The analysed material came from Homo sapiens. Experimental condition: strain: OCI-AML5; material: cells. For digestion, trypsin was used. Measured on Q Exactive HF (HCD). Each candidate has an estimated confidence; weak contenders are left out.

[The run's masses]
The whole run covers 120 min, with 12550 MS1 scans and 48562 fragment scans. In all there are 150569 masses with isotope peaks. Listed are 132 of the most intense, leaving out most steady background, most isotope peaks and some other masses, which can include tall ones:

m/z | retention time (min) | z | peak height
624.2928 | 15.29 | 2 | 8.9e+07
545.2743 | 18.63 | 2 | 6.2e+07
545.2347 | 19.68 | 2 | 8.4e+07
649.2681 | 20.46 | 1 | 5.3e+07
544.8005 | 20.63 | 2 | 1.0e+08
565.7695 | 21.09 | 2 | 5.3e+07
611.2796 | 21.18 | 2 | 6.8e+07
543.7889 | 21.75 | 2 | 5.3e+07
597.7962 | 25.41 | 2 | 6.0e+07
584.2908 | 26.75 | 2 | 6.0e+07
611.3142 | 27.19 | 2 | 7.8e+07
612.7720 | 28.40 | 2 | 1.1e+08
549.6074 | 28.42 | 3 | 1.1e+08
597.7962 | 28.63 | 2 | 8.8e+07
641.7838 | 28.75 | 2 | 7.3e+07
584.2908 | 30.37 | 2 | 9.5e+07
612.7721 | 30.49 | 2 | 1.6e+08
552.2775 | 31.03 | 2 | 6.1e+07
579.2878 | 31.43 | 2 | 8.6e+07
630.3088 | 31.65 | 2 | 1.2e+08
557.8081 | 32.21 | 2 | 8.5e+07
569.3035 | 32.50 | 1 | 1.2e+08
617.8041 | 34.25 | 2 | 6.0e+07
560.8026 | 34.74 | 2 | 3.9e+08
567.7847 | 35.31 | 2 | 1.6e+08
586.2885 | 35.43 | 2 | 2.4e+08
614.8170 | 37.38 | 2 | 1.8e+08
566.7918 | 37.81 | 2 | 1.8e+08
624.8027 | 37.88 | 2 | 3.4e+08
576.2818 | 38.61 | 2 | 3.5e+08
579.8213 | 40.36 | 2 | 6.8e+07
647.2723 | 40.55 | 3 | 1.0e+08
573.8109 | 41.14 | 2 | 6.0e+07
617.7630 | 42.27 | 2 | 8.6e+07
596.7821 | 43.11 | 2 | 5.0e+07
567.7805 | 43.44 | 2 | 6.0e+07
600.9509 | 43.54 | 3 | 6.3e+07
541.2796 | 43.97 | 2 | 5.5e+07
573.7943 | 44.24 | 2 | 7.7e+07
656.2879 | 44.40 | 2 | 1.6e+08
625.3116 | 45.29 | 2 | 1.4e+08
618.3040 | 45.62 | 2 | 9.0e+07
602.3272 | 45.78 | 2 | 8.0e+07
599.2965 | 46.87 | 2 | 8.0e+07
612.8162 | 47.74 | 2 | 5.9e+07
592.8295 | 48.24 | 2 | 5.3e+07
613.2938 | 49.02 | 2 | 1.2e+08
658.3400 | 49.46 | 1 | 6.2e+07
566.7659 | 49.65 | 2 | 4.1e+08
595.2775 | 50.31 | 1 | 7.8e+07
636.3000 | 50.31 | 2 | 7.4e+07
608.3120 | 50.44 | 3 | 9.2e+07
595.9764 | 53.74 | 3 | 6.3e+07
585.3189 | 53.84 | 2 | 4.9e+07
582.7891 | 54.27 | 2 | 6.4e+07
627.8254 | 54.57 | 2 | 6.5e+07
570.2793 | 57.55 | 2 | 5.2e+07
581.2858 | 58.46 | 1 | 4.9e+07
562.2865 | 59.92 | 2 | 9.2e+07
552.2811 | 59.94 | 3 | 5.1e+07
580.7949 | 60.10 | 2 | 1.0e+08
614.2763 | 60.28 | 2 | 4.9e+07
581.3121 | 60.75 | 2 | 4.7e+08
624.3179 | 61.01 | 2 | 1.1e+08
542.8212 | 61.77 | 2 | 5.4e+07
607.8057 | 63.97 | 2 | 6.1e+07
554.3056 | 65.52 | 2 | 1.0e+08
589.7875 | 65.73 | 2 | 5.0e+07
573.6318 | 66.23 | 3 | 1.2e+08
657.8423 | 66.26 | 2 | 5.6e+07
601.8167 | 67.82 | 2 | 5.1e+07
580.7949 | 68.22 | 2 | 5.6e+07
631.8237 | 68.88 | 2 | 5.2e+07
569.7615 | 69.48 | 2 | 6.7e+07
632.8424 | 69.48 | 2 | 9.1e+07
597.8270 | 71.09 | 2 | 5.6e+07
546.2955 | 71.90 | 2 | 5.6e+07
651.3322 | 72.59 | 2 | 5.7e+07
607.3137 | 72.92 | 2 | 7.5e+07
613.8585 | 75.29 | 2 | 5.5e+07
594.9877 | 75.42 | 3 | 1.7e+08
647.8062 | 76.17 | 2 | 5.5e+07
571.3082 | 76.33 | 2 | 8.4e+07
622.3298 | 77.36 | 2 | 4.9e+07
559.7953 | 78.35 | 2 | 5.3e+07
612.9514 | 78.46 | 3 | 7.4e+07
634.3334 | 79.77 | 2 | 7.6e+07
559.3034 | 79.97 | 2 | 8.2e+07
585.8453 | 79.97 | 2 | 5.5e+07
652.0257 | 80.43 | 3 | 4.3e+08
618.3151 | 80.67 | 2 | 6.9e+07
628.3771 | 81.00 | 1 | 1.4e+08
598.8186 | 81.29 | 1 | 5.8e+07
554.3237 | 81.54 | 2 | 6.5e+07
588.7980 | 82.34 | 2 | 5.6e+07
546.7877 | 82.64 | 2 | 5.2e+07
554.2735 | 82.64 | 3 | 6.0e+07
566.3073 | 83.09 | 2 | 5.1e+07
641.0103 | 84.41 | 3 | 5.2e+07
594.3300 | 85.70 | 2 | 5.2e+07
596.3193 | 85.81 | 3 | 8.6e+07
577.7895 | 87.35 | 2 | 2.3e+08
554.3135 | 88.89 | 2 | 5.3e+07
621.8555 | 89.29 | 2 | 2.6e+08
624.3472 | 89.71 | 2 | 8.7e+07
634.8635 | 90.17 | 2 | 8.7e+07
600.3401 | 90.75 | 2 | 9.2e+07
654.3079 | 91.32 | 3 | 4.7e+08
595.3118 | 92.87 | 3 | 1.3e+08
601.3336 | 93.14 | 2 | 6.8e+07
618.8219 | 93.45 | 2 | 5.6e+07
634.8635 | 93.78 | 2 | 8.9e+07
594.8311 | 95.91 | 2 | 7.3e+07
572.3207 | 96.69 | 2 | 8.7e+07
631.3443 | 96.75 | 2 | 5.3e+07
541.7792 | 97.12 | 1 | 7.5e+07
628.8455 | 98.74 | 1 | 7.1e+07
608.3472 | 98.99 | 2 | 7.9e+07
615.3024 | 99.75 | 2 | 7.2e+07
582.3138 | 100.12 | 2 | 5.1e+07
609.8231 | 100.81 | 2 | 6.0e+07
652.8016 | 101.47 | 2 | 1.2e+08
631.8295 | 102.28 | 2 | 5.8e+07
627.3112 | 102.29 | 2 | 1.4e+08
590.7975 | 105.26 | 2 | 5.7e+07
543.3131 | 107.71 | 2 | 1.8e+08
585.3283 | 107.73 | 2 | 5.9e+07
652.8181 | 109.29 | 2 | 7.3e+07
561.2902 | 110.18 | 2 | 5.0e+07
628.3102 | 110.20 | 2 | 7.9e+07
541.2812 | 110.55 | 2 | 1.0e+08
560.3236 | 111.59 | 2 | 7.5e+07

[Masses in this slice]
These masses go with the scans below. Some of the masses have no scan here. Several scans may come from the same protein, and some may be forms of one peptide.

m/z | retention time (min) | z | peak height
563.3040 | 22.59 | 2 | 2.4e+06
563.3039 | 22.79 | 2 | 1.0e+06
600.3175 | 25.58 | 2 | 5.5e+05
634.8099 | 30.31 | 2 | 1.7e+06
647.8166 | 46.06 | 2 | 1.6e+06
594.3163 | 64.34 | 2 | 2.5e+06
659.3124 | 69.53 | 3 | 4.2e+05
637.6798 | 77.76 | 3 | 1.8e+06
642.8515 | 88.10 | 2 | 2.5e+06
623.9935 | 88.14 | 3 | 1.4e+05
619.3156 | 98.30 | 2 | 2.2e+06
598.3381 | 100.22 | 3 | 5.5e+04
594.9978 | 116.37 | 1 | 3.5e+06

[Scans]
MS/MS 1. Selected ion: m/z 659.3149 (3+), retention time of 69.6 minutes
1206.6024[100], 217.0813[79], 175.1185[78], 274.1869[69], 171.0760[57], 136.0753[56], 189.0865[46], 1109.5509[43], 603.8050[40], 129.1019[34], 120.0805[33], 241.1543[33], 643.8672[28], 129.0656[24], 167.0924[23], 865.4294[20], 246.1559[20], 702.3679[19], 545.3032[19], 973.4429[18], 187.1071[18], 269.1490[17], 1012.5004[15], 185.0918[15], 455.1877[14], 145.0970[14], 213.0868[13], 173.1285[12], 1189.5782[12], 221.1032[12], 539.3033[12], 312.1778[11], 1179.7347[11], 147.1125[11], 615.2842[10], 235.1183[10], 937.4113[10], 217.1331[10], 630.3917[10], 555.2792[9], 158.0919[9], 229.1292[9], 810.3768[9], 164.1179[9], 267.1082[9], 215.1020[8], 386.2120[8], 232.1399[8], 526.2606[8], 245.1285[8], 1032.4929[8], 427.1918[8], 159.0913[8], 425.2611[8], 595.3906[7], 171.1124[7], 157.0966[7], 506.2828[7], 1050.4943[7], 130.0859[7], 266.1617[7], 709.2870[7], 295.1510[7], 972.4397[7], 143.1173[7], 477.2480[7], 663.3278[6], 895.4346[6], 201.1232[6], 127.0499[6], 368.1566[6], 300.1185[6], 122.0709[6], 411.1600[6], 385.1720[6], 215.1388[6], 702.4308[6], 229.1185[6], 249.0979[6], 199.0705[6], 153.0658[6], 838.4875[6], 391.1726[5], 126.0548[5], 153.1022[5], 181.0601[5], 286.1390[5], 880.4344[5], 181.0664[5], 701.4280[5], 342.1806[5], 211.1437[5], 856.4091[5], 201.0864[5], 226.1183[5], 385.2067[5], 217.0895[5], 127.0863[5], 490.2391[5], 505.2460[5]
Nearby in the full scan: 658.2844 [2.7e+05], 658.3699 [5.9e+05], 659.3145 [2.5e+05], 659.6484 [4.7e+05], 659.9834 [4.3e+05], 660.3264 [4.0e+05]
Putative peptide: TDVSTEHPPFYYNIHR
How sure: 0.99
Peaks accounted for: 120.0805 is F immonium | 136.0753 is Y immonium | 158.0919 is y(1)-NH3 | 175.1185 is y(1) | 187.1071 is int. VS | 189.0865 is a(2) | 199.0705 is b(2)-H2O | 215.1020 is int. DV | 217.0813 is b(2) | 217.1331 is int. PF-CO | 235.1183 is int. HP | 245.1285 is int. PF | 249.0979 is int. EH-H2O | 267.1082 is int. EH | 295.1510 is y(2)-NH3 | 312.1778 is y(2) | 342.1806 is int. PPF | 368.1566 is int. TEH | 385.1720 is b(4)-H2O | 425.2611 is y(3) | 455.1877 is int. STEH | 505.2460 is int. PPFY | 539.3033 is y(4) | 555.2792 is y(8)²⁺ | 603.8050 is y(9)²⁺ | 702.3679 is y(5) | 865.4294 is y(6) | 880.4344 is y(14)²⁺ | 1012.5004 is y(7) | 1109.5509 is y(8) | 1189.5782 is y(9)-NH3 | 1206.6024 is y(9)

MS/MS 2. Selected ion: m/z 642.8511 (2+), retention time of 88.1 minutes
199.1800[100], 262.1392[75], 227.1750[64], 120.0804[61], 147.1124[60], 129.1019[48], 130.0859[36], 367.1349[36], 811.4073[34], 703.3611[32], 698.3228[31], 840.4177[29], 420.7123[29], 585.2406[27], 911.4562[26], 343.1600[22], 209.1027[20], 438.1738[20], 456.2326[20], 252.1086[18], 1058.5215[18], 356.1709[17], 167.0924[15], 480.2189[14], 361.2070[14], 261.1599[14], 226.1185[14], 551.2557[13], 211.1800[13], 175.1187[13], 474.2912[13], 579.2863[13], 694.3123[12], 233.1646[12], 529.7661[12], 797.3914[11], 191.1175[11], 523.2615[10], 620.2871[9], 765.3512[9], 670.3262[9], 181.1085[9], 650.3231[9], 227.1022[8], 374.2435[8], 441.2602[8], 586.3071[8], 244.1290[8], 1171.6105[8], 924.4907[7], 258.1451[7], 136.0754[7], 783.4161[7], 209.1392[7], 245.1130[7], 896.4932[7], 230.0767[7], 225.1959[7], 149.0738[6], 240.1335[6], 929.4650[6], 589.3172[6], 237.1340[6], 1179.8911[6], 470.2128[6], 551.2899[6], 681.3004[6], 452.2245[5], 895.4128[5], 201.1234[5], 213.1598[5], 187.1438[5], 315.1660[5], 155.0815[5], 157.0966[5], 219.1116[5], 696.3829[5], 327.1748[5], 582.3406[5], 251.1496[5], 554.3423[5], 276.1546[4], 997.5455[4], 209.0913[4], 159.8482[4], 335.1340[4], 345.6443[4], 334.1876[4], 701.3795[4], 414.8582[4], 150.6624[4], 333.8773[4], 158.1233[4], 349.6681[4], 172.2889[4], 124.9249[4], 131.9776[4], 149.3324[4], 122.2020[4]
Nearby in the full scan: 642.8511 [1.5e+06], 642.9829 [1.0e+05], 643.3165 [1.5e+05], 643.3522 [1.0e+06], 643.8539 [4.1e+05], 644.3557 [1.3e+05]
Putative peptide: ILFAHNDLVDK
How sure: 0.99
Peaks accounted for: 120.0804 is F immonium | 129.1019 is y(1)-H2O | 130.0859 is y(1)-NH3 | 147.1124 is y(1) | 181.1085 is int. AH-CO | 191.1175 is int. FA-CO | 199.1800 is a(2) | 209.1027 is int. AH | 213.1598 is int. LV | 219.1116 is int. FA | 227.1750 is b(2) | 230.0767 is int. ND | 233.1646 is int. LF-CO | 244.1290 is y(2)-H2O | 245.1130 is y(2)-NH3 | 252.1086 is int. HN | 261.1599 is int. LF | 262.1392 is y(2) | 343.1600 is int. NDL | 356.1709 is int. FAH | 361.2070 is y(3) | 367.1349 is int. HND | 374.2435 is b(3) | 420.7123 is y(7)²⁺ | 438.1738 is int. AHND | 456.2326 is y(8)²⁺ | 470.2128 is int. FAHN | 474.2912 is y(4) | 480.2189 is int. HNDL | 529.7661 is y(9)²⁺ | 554.3423 is a(5) | 582.3406 is b(5) | 586.3071 is y(10)²⁺ | 589.3172 is y(5) | 696.3829 is b(6) | 703.3611 is y(6) | 783.4161 is a(7) | 811.4073 is b(7) | 840.4177 is y(7) | 896.4932 is a(8) | 911.4562 is y(8) | 924.4907 is b(8) | 1058.5215 is y(9) | 1171.6105 is y(10)

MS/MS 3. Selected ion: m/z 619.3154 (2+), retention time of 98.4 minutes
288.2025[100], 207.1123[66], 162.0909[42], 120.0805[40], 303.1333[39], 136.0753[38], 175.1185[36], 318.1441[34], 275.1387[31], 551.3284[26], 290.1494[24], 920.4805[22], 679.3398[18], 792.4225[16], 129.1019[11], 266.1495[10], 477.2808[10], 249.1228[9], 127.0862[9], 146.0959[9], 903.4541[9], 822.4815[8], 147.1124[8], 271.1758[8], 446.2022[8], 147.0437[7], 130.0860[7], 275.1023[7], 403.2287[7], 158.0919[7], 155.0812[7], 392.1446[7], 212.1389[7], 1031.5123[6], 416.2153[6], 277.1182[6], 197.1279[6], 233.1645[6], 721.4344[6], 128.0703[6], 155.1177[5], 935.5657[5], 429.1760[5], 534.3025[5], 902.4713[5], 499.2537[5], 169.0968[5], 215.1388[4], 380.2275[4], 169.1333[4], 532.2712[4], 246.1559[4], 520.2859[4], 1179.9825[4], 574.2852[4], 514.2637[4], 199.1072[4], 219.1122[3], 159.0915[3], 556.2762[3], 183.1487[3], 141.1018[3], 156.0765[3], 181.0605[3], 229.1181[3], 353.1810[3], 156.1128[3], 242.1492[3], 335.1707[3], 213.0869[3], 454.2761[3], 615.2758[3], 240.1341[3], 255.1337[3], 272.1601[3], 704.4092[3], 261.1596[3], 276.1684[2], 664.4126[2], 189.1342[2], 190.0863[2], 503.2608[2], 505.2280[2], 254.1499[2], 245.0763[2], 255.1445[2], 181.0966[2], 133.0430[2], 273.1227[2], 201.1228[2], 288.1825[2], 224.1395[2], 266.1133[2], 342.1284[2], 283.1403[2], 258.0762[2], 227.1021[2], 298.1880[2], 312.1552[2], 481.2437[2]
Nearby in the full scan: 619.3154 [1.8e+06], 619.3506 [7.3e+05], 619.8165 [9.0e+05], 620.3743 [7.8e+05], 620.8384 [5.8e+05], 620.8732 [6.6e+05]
Putative peptide: (+26.02)-YQQLFEDIR
How sure: 0.90
Peaks accounted for: 120.0805 is F immonium | 136.0753 is Y immonium | 158.0919 is y(1)-NH3 | 162.0909 is a(1) | 175.1185 is y(1) | 190.0863 is b(1) | 201.1228 is int. DI-CO | 229.1181 is int. DI | 233.1645 is int. LF-CO | 242.1492 is int. QL | 245.0763 is int. ED | 249.1228 is int. FE-CO | 261.1596 is int. LF | 271.1758 is y(2)-NH3 | 277.1182 is int. FE | 288.2025 is y(2) | 290.1494 is a(2) | 318.1441 is b(2) | 392.1446 is int. FED | 403.2287 is y(3) | 429.1760 is b(3)-NH3 | 446.2022 is b(3) | 505.2280 is int. LFED | 514.2637 is y(4)-H2O | 532.2712 is y(4) | 679.3398 is y(5) | 792.4225 is y(6) | 902.4713 is y(7)-H2O | 903.4541 is y(7)-NH3 | 920.4805 is y(7) | 1031.5123 is y(8)-NH3

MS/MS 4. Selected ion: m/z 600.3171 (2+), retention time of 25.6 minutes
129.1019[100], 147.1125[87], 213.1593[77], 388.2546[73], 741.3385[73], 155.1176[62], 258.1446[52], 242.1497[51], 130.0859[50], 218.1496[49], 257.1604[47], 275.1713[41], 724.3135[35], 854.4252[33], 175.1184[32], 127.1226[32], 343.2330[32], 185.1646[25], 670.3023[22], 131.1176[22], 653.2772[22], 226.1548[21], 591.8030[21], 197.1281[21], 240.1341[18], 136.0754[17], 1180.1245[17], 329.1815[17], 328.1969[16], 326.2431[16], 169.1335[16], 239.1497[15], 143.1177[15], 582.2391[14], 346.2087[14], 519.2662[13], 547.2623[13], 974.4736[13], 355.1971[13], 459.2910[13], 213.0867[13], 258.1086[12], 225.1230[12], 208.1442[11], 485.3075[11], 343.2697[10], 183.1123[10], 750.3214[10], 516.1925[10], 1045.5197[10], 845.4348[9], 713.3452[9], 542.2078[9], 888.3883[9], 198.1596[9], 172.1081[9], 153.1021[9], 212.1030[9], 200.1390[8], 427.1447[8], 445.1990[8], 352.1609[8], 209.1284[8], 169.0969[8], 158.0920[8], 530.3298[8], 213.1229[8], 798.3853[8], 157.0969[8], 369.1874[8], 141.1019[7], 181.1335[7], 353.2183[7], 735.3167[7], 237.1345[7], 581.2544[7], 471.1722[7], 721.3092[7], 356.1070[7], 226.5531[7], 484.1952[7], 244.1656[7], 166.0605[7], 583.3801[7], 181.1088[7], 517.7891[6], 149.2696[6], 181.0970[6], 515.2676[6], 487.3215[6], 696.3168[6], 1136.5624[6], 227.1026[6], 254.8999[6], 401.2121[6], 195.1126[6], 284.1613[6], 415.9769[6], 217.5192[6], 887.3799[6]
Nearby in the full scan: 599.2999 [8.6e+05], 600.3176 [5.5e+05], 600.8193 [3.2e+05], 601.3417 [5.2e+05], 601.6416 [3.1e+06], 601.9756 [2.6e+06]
Putative peptide: (+26.02)-KAEEDAALQAK
How sure: 0.90
Peaks accounted for: 127.1226 is a(1) | 129.1019 is y(1)-H2O | 130.0859 is y(1)-NH3 | 147.1125 is y(1) | 155.1176 is b(1) | 198.1596 is a(2) | 200.1390 is y(2)-H2O | 208.1442 is b(2)-H2O | 209.1284 is b(2)-NH3 | 218.1496 is y(2) | 226.1548 is b(2) | 258.1086 is int. DAA | 328.1969 is y(3)-H2O | 329.1815 is y(3)-NH3 | 346.2087 is y(3) | 355.1971 is b(3) | 459.2910 is y(4) | 530.3298 is y(5) | 581.2544 is b(5)-H2O | 582.2391 is b(5)-NH3 | 591.8030 is p-NH3²⁺ | 653.2772 is b(6)-NH3 | 670.3023 is b(6) | 713.3452 is a(7) | 724.3135 is b(7)-NH3 | 741.3385 is b(7) | 845.4348 is y(8) | 854.4252 is b(8) | 974.4736 is y(9) | 1045.5197 is y(10)

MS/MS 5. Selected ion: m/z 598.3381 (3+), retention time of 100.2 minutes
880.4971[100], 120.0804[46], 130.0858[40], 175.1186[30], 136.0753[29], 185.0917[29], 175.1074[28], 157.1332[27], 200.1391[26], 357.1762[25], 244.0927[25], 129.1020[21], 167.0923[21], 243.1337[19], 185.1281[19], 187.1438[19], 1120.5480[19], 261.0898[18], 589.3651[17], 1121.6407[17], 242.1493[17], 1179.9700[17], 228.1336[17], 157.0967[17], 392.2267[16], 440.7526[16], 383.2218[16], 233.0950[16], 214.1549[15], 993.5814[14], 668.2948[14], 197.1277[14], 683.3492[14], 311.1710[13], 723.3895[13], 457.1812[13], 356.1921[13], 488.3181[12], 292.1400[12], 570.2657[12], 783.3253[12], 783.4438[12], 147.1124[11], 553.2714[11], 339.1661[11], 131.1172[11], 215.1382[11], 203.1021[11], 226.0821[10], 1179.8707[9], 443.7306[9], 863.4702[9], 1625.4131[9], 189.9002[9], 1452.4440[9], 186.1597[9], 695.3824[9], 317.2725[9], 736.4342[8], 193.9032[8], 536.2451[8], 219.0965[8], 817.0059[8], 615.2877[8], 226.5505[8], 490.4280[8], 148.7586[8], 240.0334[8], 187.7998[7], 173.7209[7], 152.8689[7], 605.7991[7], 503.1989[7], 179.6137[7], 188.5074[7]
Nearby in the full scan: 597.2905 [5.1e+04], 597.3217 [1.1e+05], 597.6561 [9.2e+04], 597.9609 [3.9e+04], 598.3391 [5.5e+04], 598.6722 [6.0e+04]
Putative peptide: TTIENIQLPH(+57.02)TLLSR
How sure: 0.90
Peaks accounted for: 175.1074 is a(2) | 175.1186 is y(1) | 185.0917 is b(2)-H2O | 203.1021 is b(2) | 339.1661 is int. IEN-H2O | 356.1921 is int. NIQ | 357.1762 is int. IEN | 383.2218 is y(6)-H2O²⁺ | 392.2267 is y(6)²⁺ | 440.7526 is y(7)²⁺ | 488.3181 is y(4) | 589.3651 is y(5) | 783.4438 is y(6) | 863.4702 is y(7)-NH3 | 880.4971 is y(7) | 993.5814 is y(8) | 1121.6407 is y(9)

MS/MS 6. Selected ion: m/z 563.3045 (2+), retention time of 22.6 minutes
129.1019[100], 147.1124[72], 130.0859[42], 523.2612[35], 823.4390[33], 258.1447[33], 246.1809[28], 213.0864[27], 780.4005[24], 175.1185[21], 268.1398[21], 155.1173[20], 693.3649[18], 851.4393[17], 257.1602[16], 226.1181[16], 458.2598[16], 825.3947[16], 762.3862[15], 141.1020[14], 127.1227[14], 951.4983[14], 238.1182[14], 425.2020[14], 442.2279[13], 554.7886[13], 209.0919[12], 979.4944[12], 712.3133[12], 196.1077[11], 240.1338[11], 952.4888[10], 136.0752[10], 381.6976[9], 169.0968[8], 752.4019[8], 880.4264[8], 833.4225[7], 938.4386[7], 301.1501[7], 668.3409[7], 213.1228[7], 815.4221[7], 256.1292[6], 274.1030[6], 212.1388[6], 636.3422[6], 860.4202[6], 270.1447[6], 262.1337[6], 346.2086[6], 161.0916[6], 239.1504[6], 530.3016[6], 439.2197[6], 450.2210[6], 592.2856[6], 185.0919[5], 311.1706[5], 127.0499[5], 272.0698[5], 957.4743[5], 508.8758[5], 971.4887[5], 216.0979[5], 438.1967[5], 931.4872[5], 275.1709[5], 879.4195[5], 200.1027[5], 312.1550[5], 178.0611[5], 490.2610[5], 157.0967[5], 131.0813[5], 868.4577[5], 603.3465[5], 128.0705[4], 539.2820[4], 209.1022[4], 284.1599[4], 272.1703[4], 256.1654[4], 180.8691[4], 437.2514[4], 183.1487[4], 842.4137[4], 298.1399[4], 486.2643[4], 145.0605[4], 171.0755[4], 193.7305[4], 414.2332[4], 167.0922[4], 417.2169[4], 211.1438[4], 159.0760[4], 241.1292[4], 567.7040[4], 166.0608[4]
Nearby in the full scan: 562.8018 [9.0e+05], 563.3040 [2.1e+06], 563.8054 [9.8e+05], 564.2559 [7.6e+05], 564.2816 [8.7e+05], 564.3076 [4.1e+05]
Putative peptide: (+26.02)-QRPDLGSAQK
How sure: 0.90
Peaks accounted for: 129.1019 is y(1)-H2O | 130.0859 is y(1)-NH3 | 147.1124 is y(1) | 216.0979 is int. GSA | 257.1602 is y(2)-H2O | 258.1447 is y(2)-NH3 | 275.1709 is y(2) | 346.2086 is y(3) | 381.6976 is b(7)-H2O²⁺ | 417.2169 is b(8)-H2O²⁺ | 486.2643 is y(9)²⁺ | 490.2610 is y(5) | 523.2612 is b(4) | 554.7886 is p-NH3²⁺ | 603.3465 is y(6) | 636.3422 is b(5) | 693.3649 is b(6) | 752.4019 is a(7) | 762.3862 is b(7)-H2O | 780.4005 is b(7) | 815.4221 is y(8) | 823.4390 is a(8) | 833.4225 is b(8)-H2O | 851.4393 is b(8) | 951.4983 is a(9) | 979.4944 is b(9)

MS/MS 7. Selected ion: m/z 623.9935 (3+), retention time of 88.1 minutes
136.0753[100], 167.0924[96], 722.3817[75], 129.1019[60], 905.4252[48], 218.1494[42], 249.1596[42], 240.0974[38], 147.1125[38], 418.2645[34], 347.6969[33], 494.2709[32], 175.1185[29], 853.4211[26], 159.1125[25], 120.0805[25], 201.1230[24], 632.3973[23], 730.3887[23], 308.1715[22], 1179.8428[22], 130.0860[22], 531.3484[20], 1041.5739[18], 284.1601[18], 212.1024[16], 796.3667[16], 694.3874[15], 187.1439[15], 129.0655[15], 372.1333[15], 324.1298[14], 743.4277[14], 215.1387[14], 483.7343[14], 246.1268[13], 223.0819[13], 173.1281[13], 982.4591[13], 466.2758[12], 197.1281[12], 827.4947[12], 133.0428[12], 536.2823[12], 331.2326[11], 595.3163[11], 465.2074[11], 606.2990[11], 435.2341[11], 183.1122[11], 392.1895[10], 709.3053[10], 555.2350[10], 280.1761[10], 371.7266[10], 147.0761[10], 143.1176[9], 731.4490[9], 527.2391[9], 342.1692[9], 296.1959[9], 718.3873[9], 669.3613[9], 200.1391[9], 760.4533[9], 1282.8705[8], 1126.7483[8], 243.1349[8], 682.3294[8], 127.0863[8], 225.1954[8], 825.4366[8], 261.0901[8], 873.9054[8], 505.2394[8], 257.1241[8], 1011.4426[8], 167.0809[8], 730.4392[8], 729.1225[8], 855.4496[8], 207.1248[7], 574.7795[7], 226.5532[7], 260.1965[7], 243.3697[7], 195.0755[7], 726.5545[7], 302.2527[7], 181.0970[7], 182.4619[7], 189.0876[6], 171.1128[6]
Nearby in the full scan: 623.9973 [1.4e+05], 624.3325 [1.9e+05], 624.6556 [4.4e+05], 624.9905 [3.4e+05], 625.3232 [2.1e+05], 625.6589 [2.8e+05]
Putative peptide: (+57.02)-SVLHEVMEQQTLSIAK
How sure: 0.50
Other possibilities: SVLH(+57.02)EVMEQQTLSIAK (0.20)
The peaks do not settle the modification site.
Peaks accounted for (first sequence): 129.1019 is y(1)-H2O | 130.0860 is y(1)-NH3 | 147.1125 is y(1) | 200.1391 is y(2)-H2O | 201.1230 is y(2)-NH3 | 218.1494 is y(2) | 331.2326 is y(3) | 371.7266 is y(7)-H2O²⁺ | 418.2645 is y(4) | 466.2758 is a(4) | 494.2709 is b(4) | 531.3484 is y(5) | 632.3973 is y(6) | 694.3874 is a(6) | 722.3817 is b(6) | 743.4277 is y(7)-NH3 | 760.4533 is y(7) | 853.4211 is b(7) | 982.4591 is b(8)

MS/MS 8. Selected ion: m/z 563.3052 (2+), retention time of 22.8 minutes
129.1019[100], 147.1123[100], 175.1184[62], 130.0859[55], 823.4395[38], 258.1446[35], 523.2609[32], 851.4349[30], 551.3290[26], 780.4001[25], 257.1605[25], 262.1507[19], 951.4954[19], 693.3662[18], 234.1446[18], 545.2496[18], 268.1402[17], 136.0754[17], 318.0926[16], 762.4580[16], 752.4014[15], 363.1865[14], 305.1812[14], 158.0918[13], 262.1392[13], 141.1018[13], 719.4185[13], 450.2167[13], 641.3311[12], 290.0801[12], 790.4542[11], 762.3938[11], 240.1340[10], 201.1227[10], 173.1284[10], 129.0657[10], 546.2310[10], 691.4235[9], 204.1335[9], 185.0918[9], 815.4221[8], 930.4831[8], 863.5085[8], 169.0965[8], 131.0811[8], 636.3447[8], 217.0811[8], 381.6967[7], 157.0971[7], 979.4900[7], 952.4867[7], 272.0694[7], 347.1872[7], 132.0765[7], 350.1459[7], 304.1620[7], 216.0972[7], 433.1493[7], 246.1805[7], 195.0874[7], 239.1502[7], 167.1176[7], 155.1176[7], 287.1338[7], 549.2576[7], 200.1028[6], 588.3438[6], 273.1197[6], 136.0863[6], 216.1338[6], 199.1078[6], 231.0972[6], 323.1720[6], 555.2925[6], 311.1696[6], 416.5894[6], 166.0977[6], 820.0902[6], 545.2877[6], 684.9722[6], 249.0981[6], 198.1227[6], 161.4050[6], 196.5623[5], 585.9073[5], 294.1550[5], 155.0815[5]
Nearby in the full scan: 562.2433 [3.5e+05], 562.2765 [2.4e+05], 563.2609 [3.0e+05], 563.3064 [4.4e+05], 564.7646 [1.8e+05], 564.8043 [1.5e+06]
Same precursor as scan 6 and at about the same time. The peaks in common include scan 6's b(4), b(5), b(6), b(7), b(8), b(9), y(1) and y(8).
Putative peptide: (+26.02)-QRPDLGSAQK
How sure: 0.85
Peaks accounted for: 129.1019 is y(1)-H2O | 130.0859 is y(1)-NH3 | 147.1123 is y(1) | 155.0815 is b(1) | 216.0972 is int. GSA | 257.1605 is y(2)-H2O | 258.1446 is y(2)-NH3 | 287.1338 is int. SAQ | 294.1550 is b(2)-NH3 | 347.1872 is b(6)²⁺ | 381.6967 is b(7)-H2O²⁺ | 523.2609 is b(4) | 636.3447 is b(5) | 693.3662 is b(6) | 752.4014 is a(7) | 762.3938 is b(7)-H2O | 780.4001 is b(7) | 815.4221 is y(8) | 823.4395 is a(8) | 851.4349 is b(8) | 951.4954 is a(9) | 979.4900 is b(9)

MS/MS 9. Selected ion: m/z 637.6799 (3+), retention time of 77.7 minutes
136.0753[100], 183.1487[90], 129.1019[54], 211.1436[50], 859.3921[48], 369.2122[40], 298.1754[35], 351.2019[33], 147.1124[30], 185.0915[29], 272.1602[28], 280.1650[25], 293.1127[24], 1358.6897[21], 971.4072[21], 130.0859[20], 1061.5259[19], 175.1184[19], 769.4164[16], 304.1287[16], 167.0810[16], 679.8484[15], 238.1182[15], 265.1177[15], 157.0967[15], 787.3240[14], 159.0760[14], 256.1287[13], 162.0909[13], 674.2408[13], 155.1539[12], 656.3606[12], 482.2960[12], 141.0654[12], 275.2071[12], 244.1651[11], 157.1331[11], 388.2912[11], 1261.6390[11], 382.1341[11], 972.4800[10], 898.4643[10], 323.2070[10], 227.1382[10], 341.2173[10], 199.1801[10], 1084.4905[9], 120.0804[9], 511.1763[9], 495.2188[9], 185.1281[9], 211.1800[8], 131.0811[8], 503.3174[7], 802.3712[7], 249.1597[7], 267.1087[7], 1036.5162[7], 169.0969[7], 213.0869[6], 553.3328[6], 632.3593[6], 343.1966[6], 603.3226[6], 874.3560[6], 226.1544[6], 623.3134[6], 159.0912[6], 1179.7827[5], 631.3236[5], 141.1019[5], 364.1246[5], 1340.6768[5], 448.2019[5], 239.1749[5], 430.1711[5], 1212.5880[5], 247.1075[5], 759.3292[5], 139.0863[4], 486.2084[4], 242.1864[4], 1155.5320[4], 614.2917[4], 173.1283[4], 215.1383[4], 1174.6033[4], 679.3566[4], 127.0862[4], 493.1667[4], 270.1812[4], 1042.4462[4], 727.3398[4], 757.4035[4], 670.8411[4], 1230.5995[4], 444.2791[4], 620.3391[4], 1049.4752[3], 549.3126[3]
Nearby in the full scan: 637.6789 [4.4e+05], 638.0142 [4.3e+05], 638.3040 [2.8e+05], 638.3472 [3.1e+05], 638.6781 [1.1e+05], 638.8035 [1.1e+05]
Putative peptide: (+26.02)-LASALAPSIYEHEDIKK
How sure: 0.90
Peaks accounted for: 129.1019 is y(1)-H2O | 130.0859 is y(1)-NH3 | 131.0811 is int. AS-CO | 136.0753 is Y immonium | 141.0654 is int. AS-H2O | 141.1019 is int. AP-CO | 147.1124 is y(1) | 157.0967 is int. PS-CO | 157.1331 is int. AL-CO | 159.0760 is int. AS | 167.0810 is int. PS-H2O | 169.0969 is int. AP | 183.1487 is a(2) | 185.0915 is int. PS | 185.1281 is int. AL | 211.1436 is b(2) | 238.1182 is int. APS-H2O | 242.1864 is int. IK | 256.1287 is int. APS | 265.1177 is int. YE-CO | 267.1087 is int. EH | 270.1812 is a(3) | 272.1602 is int. SAL | 275.2071 is y(2) | 280.1650 is b(3)-H2O | 293.1127 is int. YE | 298.1754 is b(3) | 341.2173 is a(4) | 343.1966 is int. ASAL | 351.2019 is b(4)-H2O | 364.1246 is int. HED-H2O | 369.2122 is b(4) | 382.1341 is int. HED | 388.2912 is y(3) | 430.1711 is int. YEH | 482.2960 is b(5) | 495.2188 is int. HEDI | 503.3174 is y(4) | 511.1763 is int. EHED | 553.3328 is b(6) | 631.3236 is y(10)²⁺ | 632.3593 is y(5) | 670.8411 is y(11)-H2O²⁺ | 679.8484 is y(11)²⁺ | 727.3398 is int. PSIYEH | 769.4164 is y(6) | 898.4643 is y(7) | 1061.5259 is y(8) | 1174.6033 is y(9) | 1261.6390 is y(10) | 1340.6768 is y(11)-H2O | 1358.6897 is y(11)

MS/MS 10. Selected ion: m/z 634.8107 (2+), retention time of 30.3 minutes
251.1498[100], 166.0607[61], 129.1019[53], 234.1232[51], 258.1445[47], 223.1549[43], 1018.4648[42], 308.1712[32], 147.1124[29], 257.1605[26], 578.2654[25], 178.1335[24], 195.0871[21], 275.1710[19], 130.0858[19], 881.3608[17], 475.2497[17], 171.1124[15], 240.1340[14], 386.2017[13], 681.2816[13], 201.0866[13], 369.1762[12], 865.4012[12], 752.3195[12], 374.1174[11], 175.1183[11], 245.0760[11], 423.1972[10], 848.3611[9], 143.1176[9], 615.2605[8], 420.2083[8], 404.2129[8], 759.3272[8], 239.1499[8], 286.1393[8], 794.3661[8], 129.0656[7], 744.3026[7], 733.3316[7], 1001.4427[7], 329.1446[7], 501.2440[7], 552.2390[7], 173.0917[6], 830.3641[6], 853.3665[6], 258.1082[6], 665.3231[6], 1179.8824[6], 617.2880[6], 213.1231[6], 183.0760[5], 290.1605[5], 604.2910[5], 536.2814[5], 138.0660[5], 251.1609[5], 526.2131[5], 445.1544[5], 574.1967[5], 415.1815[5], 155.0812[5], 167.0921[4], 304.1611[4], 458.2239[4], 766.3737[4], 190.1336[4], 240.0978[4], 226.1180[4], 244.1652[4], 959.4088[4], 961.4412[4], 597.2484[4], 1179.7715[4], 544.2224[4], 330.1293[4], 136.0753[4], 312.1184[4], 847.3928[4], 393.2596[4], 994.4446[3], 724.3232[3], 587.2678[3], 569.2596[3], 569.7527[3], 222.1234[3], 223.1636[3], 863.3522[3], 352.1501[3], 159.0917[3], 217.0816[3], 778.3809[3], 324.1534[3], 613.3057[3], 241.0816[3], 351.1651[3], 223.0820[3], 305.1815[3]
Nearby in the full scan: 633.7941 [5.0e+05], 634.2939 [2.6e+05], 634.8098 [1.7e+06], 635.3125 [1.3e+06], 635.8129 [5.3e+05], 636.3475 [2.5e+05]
Putative peptide: LHGLDEEAEQK
How sure: 0.99
Peaks accounted for: 129.1019 is y(1)-H2O | 130.0858 is y(1)-NH3 | 143.1176 is int. GL-CO | 147.1124 is y(1) | 167.0921 is int. HG-CO | 171.1124 is int. GL | 173.0917 is int. EA-CO | 183.0760 is int. EA-H2O | 195.0871 is int. HG | 201.0866 is int. EA | 217.0816 is int. DE-CO | 223.1549 is a(2) | 240.0978 is int. EQ-H2O | 245.0760 is int. DE | 251.1498 is b(2) | 257.1605 is y(2)-H2O | 258.1082 is int. EQ | 258.1445 is y(2)-NH3 | 275.1710 is y(2) | 286.1393 is int. GLD | 290.1605 is b(3)-H2O | 308.1712 is b(3) | 312.1184 is int. EEA-H2O | 329.1446 is int. AEQ | 330.1293 is int. EEA | 374.1174 is int. DEE | 386.2017 is y(3)-H2O | 404.2129 is y(3) | 415.1815 is int. GLDE | 423.1972 is int. HGLD | 445.1544 is int. DEEA | 458.2239 is y(4)-NH3 | 475.2497 is y(4) | 536.2814 is b(5) | 569.2596 is y(10)-H2O²⁺ | 569.7527 is y(10)-NH3²⁺ | 578.2654 is y(10)²⁺ | 587.2678 is y(5)-NH3 | 604.2910 is y(5) | 665.3231 is b(6) | 733.3316 is y(6) | 766.3737 is a(7) | 794.3661 is b(7) | 847.3928 is b(8)-H2O | 848.3611 is y(7) | 865.4012 is b(8) | 961.4412 is y(8) | 994.4446 is b(9) | 1001.4427 is y(9)-NH3 | 1018.4648 is y(9)

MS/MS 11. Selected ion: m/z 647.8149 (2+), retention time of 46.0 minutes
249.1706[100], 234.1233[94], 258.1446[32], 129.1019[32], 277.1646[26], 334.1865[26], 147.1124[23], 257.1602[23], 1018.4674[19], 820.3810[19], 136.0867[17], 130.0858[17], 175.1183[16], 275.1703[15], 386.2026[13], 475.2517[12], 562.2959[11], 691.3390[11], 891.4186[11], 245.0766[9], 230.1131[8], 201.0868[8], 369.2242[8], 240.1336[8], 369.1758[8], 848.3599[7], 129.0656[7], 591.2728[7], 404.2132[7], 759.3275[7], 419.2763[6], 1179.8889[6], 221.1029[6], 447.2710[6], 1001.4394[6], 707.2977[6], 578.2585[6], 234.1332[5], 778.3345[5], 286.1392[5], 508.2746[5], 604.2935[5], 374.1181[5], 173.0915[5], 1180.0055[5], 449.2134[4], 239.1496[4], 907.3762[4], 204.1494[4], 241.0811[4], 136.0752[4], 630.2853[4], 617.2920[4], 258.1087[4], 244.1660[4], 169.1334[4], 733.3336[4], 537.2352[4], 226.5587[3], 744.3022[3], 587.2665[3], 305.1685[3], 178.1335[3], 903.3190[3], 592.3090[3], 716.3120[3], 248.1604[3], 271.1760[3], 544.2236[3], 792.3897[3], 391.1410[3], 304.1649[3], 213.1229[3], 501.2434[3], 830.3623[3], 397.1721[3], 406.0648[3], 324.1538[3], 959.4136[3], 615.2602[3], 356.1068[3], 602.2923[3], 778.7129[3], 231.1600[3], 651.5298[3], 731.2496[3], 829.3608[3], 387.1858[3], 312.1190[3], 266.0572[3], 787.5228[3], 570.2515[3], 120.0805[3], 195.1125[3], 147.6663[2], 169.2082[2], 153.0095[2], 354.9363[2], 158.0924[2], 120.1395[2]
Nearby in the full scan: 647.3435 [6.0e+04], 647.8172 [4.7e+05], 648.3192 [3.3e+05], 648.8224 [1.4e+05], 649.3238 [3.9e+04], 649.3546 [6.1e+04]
Relative to scan 10, the neutral mass is about 26.01 Da heavier. Shared peaks include that scan's y(1), y(2), y(3), y(4), y(5), y(6), y(7) and y(9). Moved by the same mass: scan 10's b(2) to 277.1646, b(3) to 334.1865, b(5) to 562.2959, b(6) to 691.3390, b(7) to 820.3810.
Putative peptide: (+26.02)-LHGLDEEAEQK
How sure: 0.90
Peaks accounted for: 129.1019 is y(1)-H2O | 130.0858 is y(1)-NH3 | 147.1124 is y(1) | 173.0915 is int. EA-CO | 201.0868 is int. EA | 230.1131 is int. EQ-CO | 245.0766 is int. DE | 249.1706 is a(2) | 257.1602 is y(2)-H2O | 258.1087 is int. EQ | 258.1446 is y(2)-NH3 | 275.1703 is y(2) | 277.1646 is b(2) | 286.1392 is int. GLD | 334.1865 is b(3) | 356.1068 is int. DEE-H2O | 374.1181 is int. DEE | 386.2026 is y(3)-H2O | 387.1858 is y(3)-NH3 | 404.2132 is y(3) | 419.2763 is a(4) | 447.2710 is b(4) | 475.2517 is y(4) | 562.2959 is b(5) | 587.2665 is y(5)-NH3 | 604.2935 is y(5) | 691.3390 is b(6) | 716.3120 is y(6)-NH3 | 733.3336 is y(6) | 792.3897 is a(7) | 820.3810 is b(7) | 848.3599 is y(7) | 891.4186 is b(8) | 1001.4394 is y(9)-NH3 | 1018.4674 is y(9)

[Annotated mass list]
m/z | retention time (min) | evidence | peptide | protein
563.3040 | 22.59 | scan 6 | (+26.02)-QRPDLGSAQK | MCM4
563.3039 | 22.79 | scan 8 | (+26.02)-QRPDLGSAQK | MCM4
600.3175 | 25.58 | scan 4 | (+26.02)-KAEEDAALQAK | TCOF1
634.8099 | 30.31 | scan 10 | LHGLDEEAEQK | MCM4
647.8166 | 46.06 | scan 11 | (+26.02)-LHGLDEEAEQK | MCM4
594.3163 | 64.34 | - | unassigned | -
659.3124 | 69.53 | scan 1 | TDVSTEHPPFYYNIHR | TRMT1L
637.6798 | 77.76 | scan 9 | (+26.02)-LASALAPSIYEHEDIKK | MCM4
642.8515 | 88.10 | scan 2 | ILFAHNDLVDK | MCM4
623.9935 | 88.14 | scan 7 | (+57.02)-SVLHEVMEQQTLSIAK (uncertain) | MCM4, if the peptide is right
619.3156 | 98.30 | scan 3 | (+26.02)-YQQLFEDIR | MCM4
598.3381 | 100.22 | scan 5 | TTIENIQLPH(+57.02)TLLSR | MCM4
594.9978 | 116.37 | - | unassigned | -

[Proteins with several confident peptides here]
- Scans 2, 3, 5, 6, 8, 9, 10 and 11: 6 peptides of DNA replication licensing factor MCM4 (MCM4, P33991). These scans cover residues 114-123, 371-381, 429-439, 462-478, 629-643 and 820-828 of its 863 residues. Scan 7 may belong here too.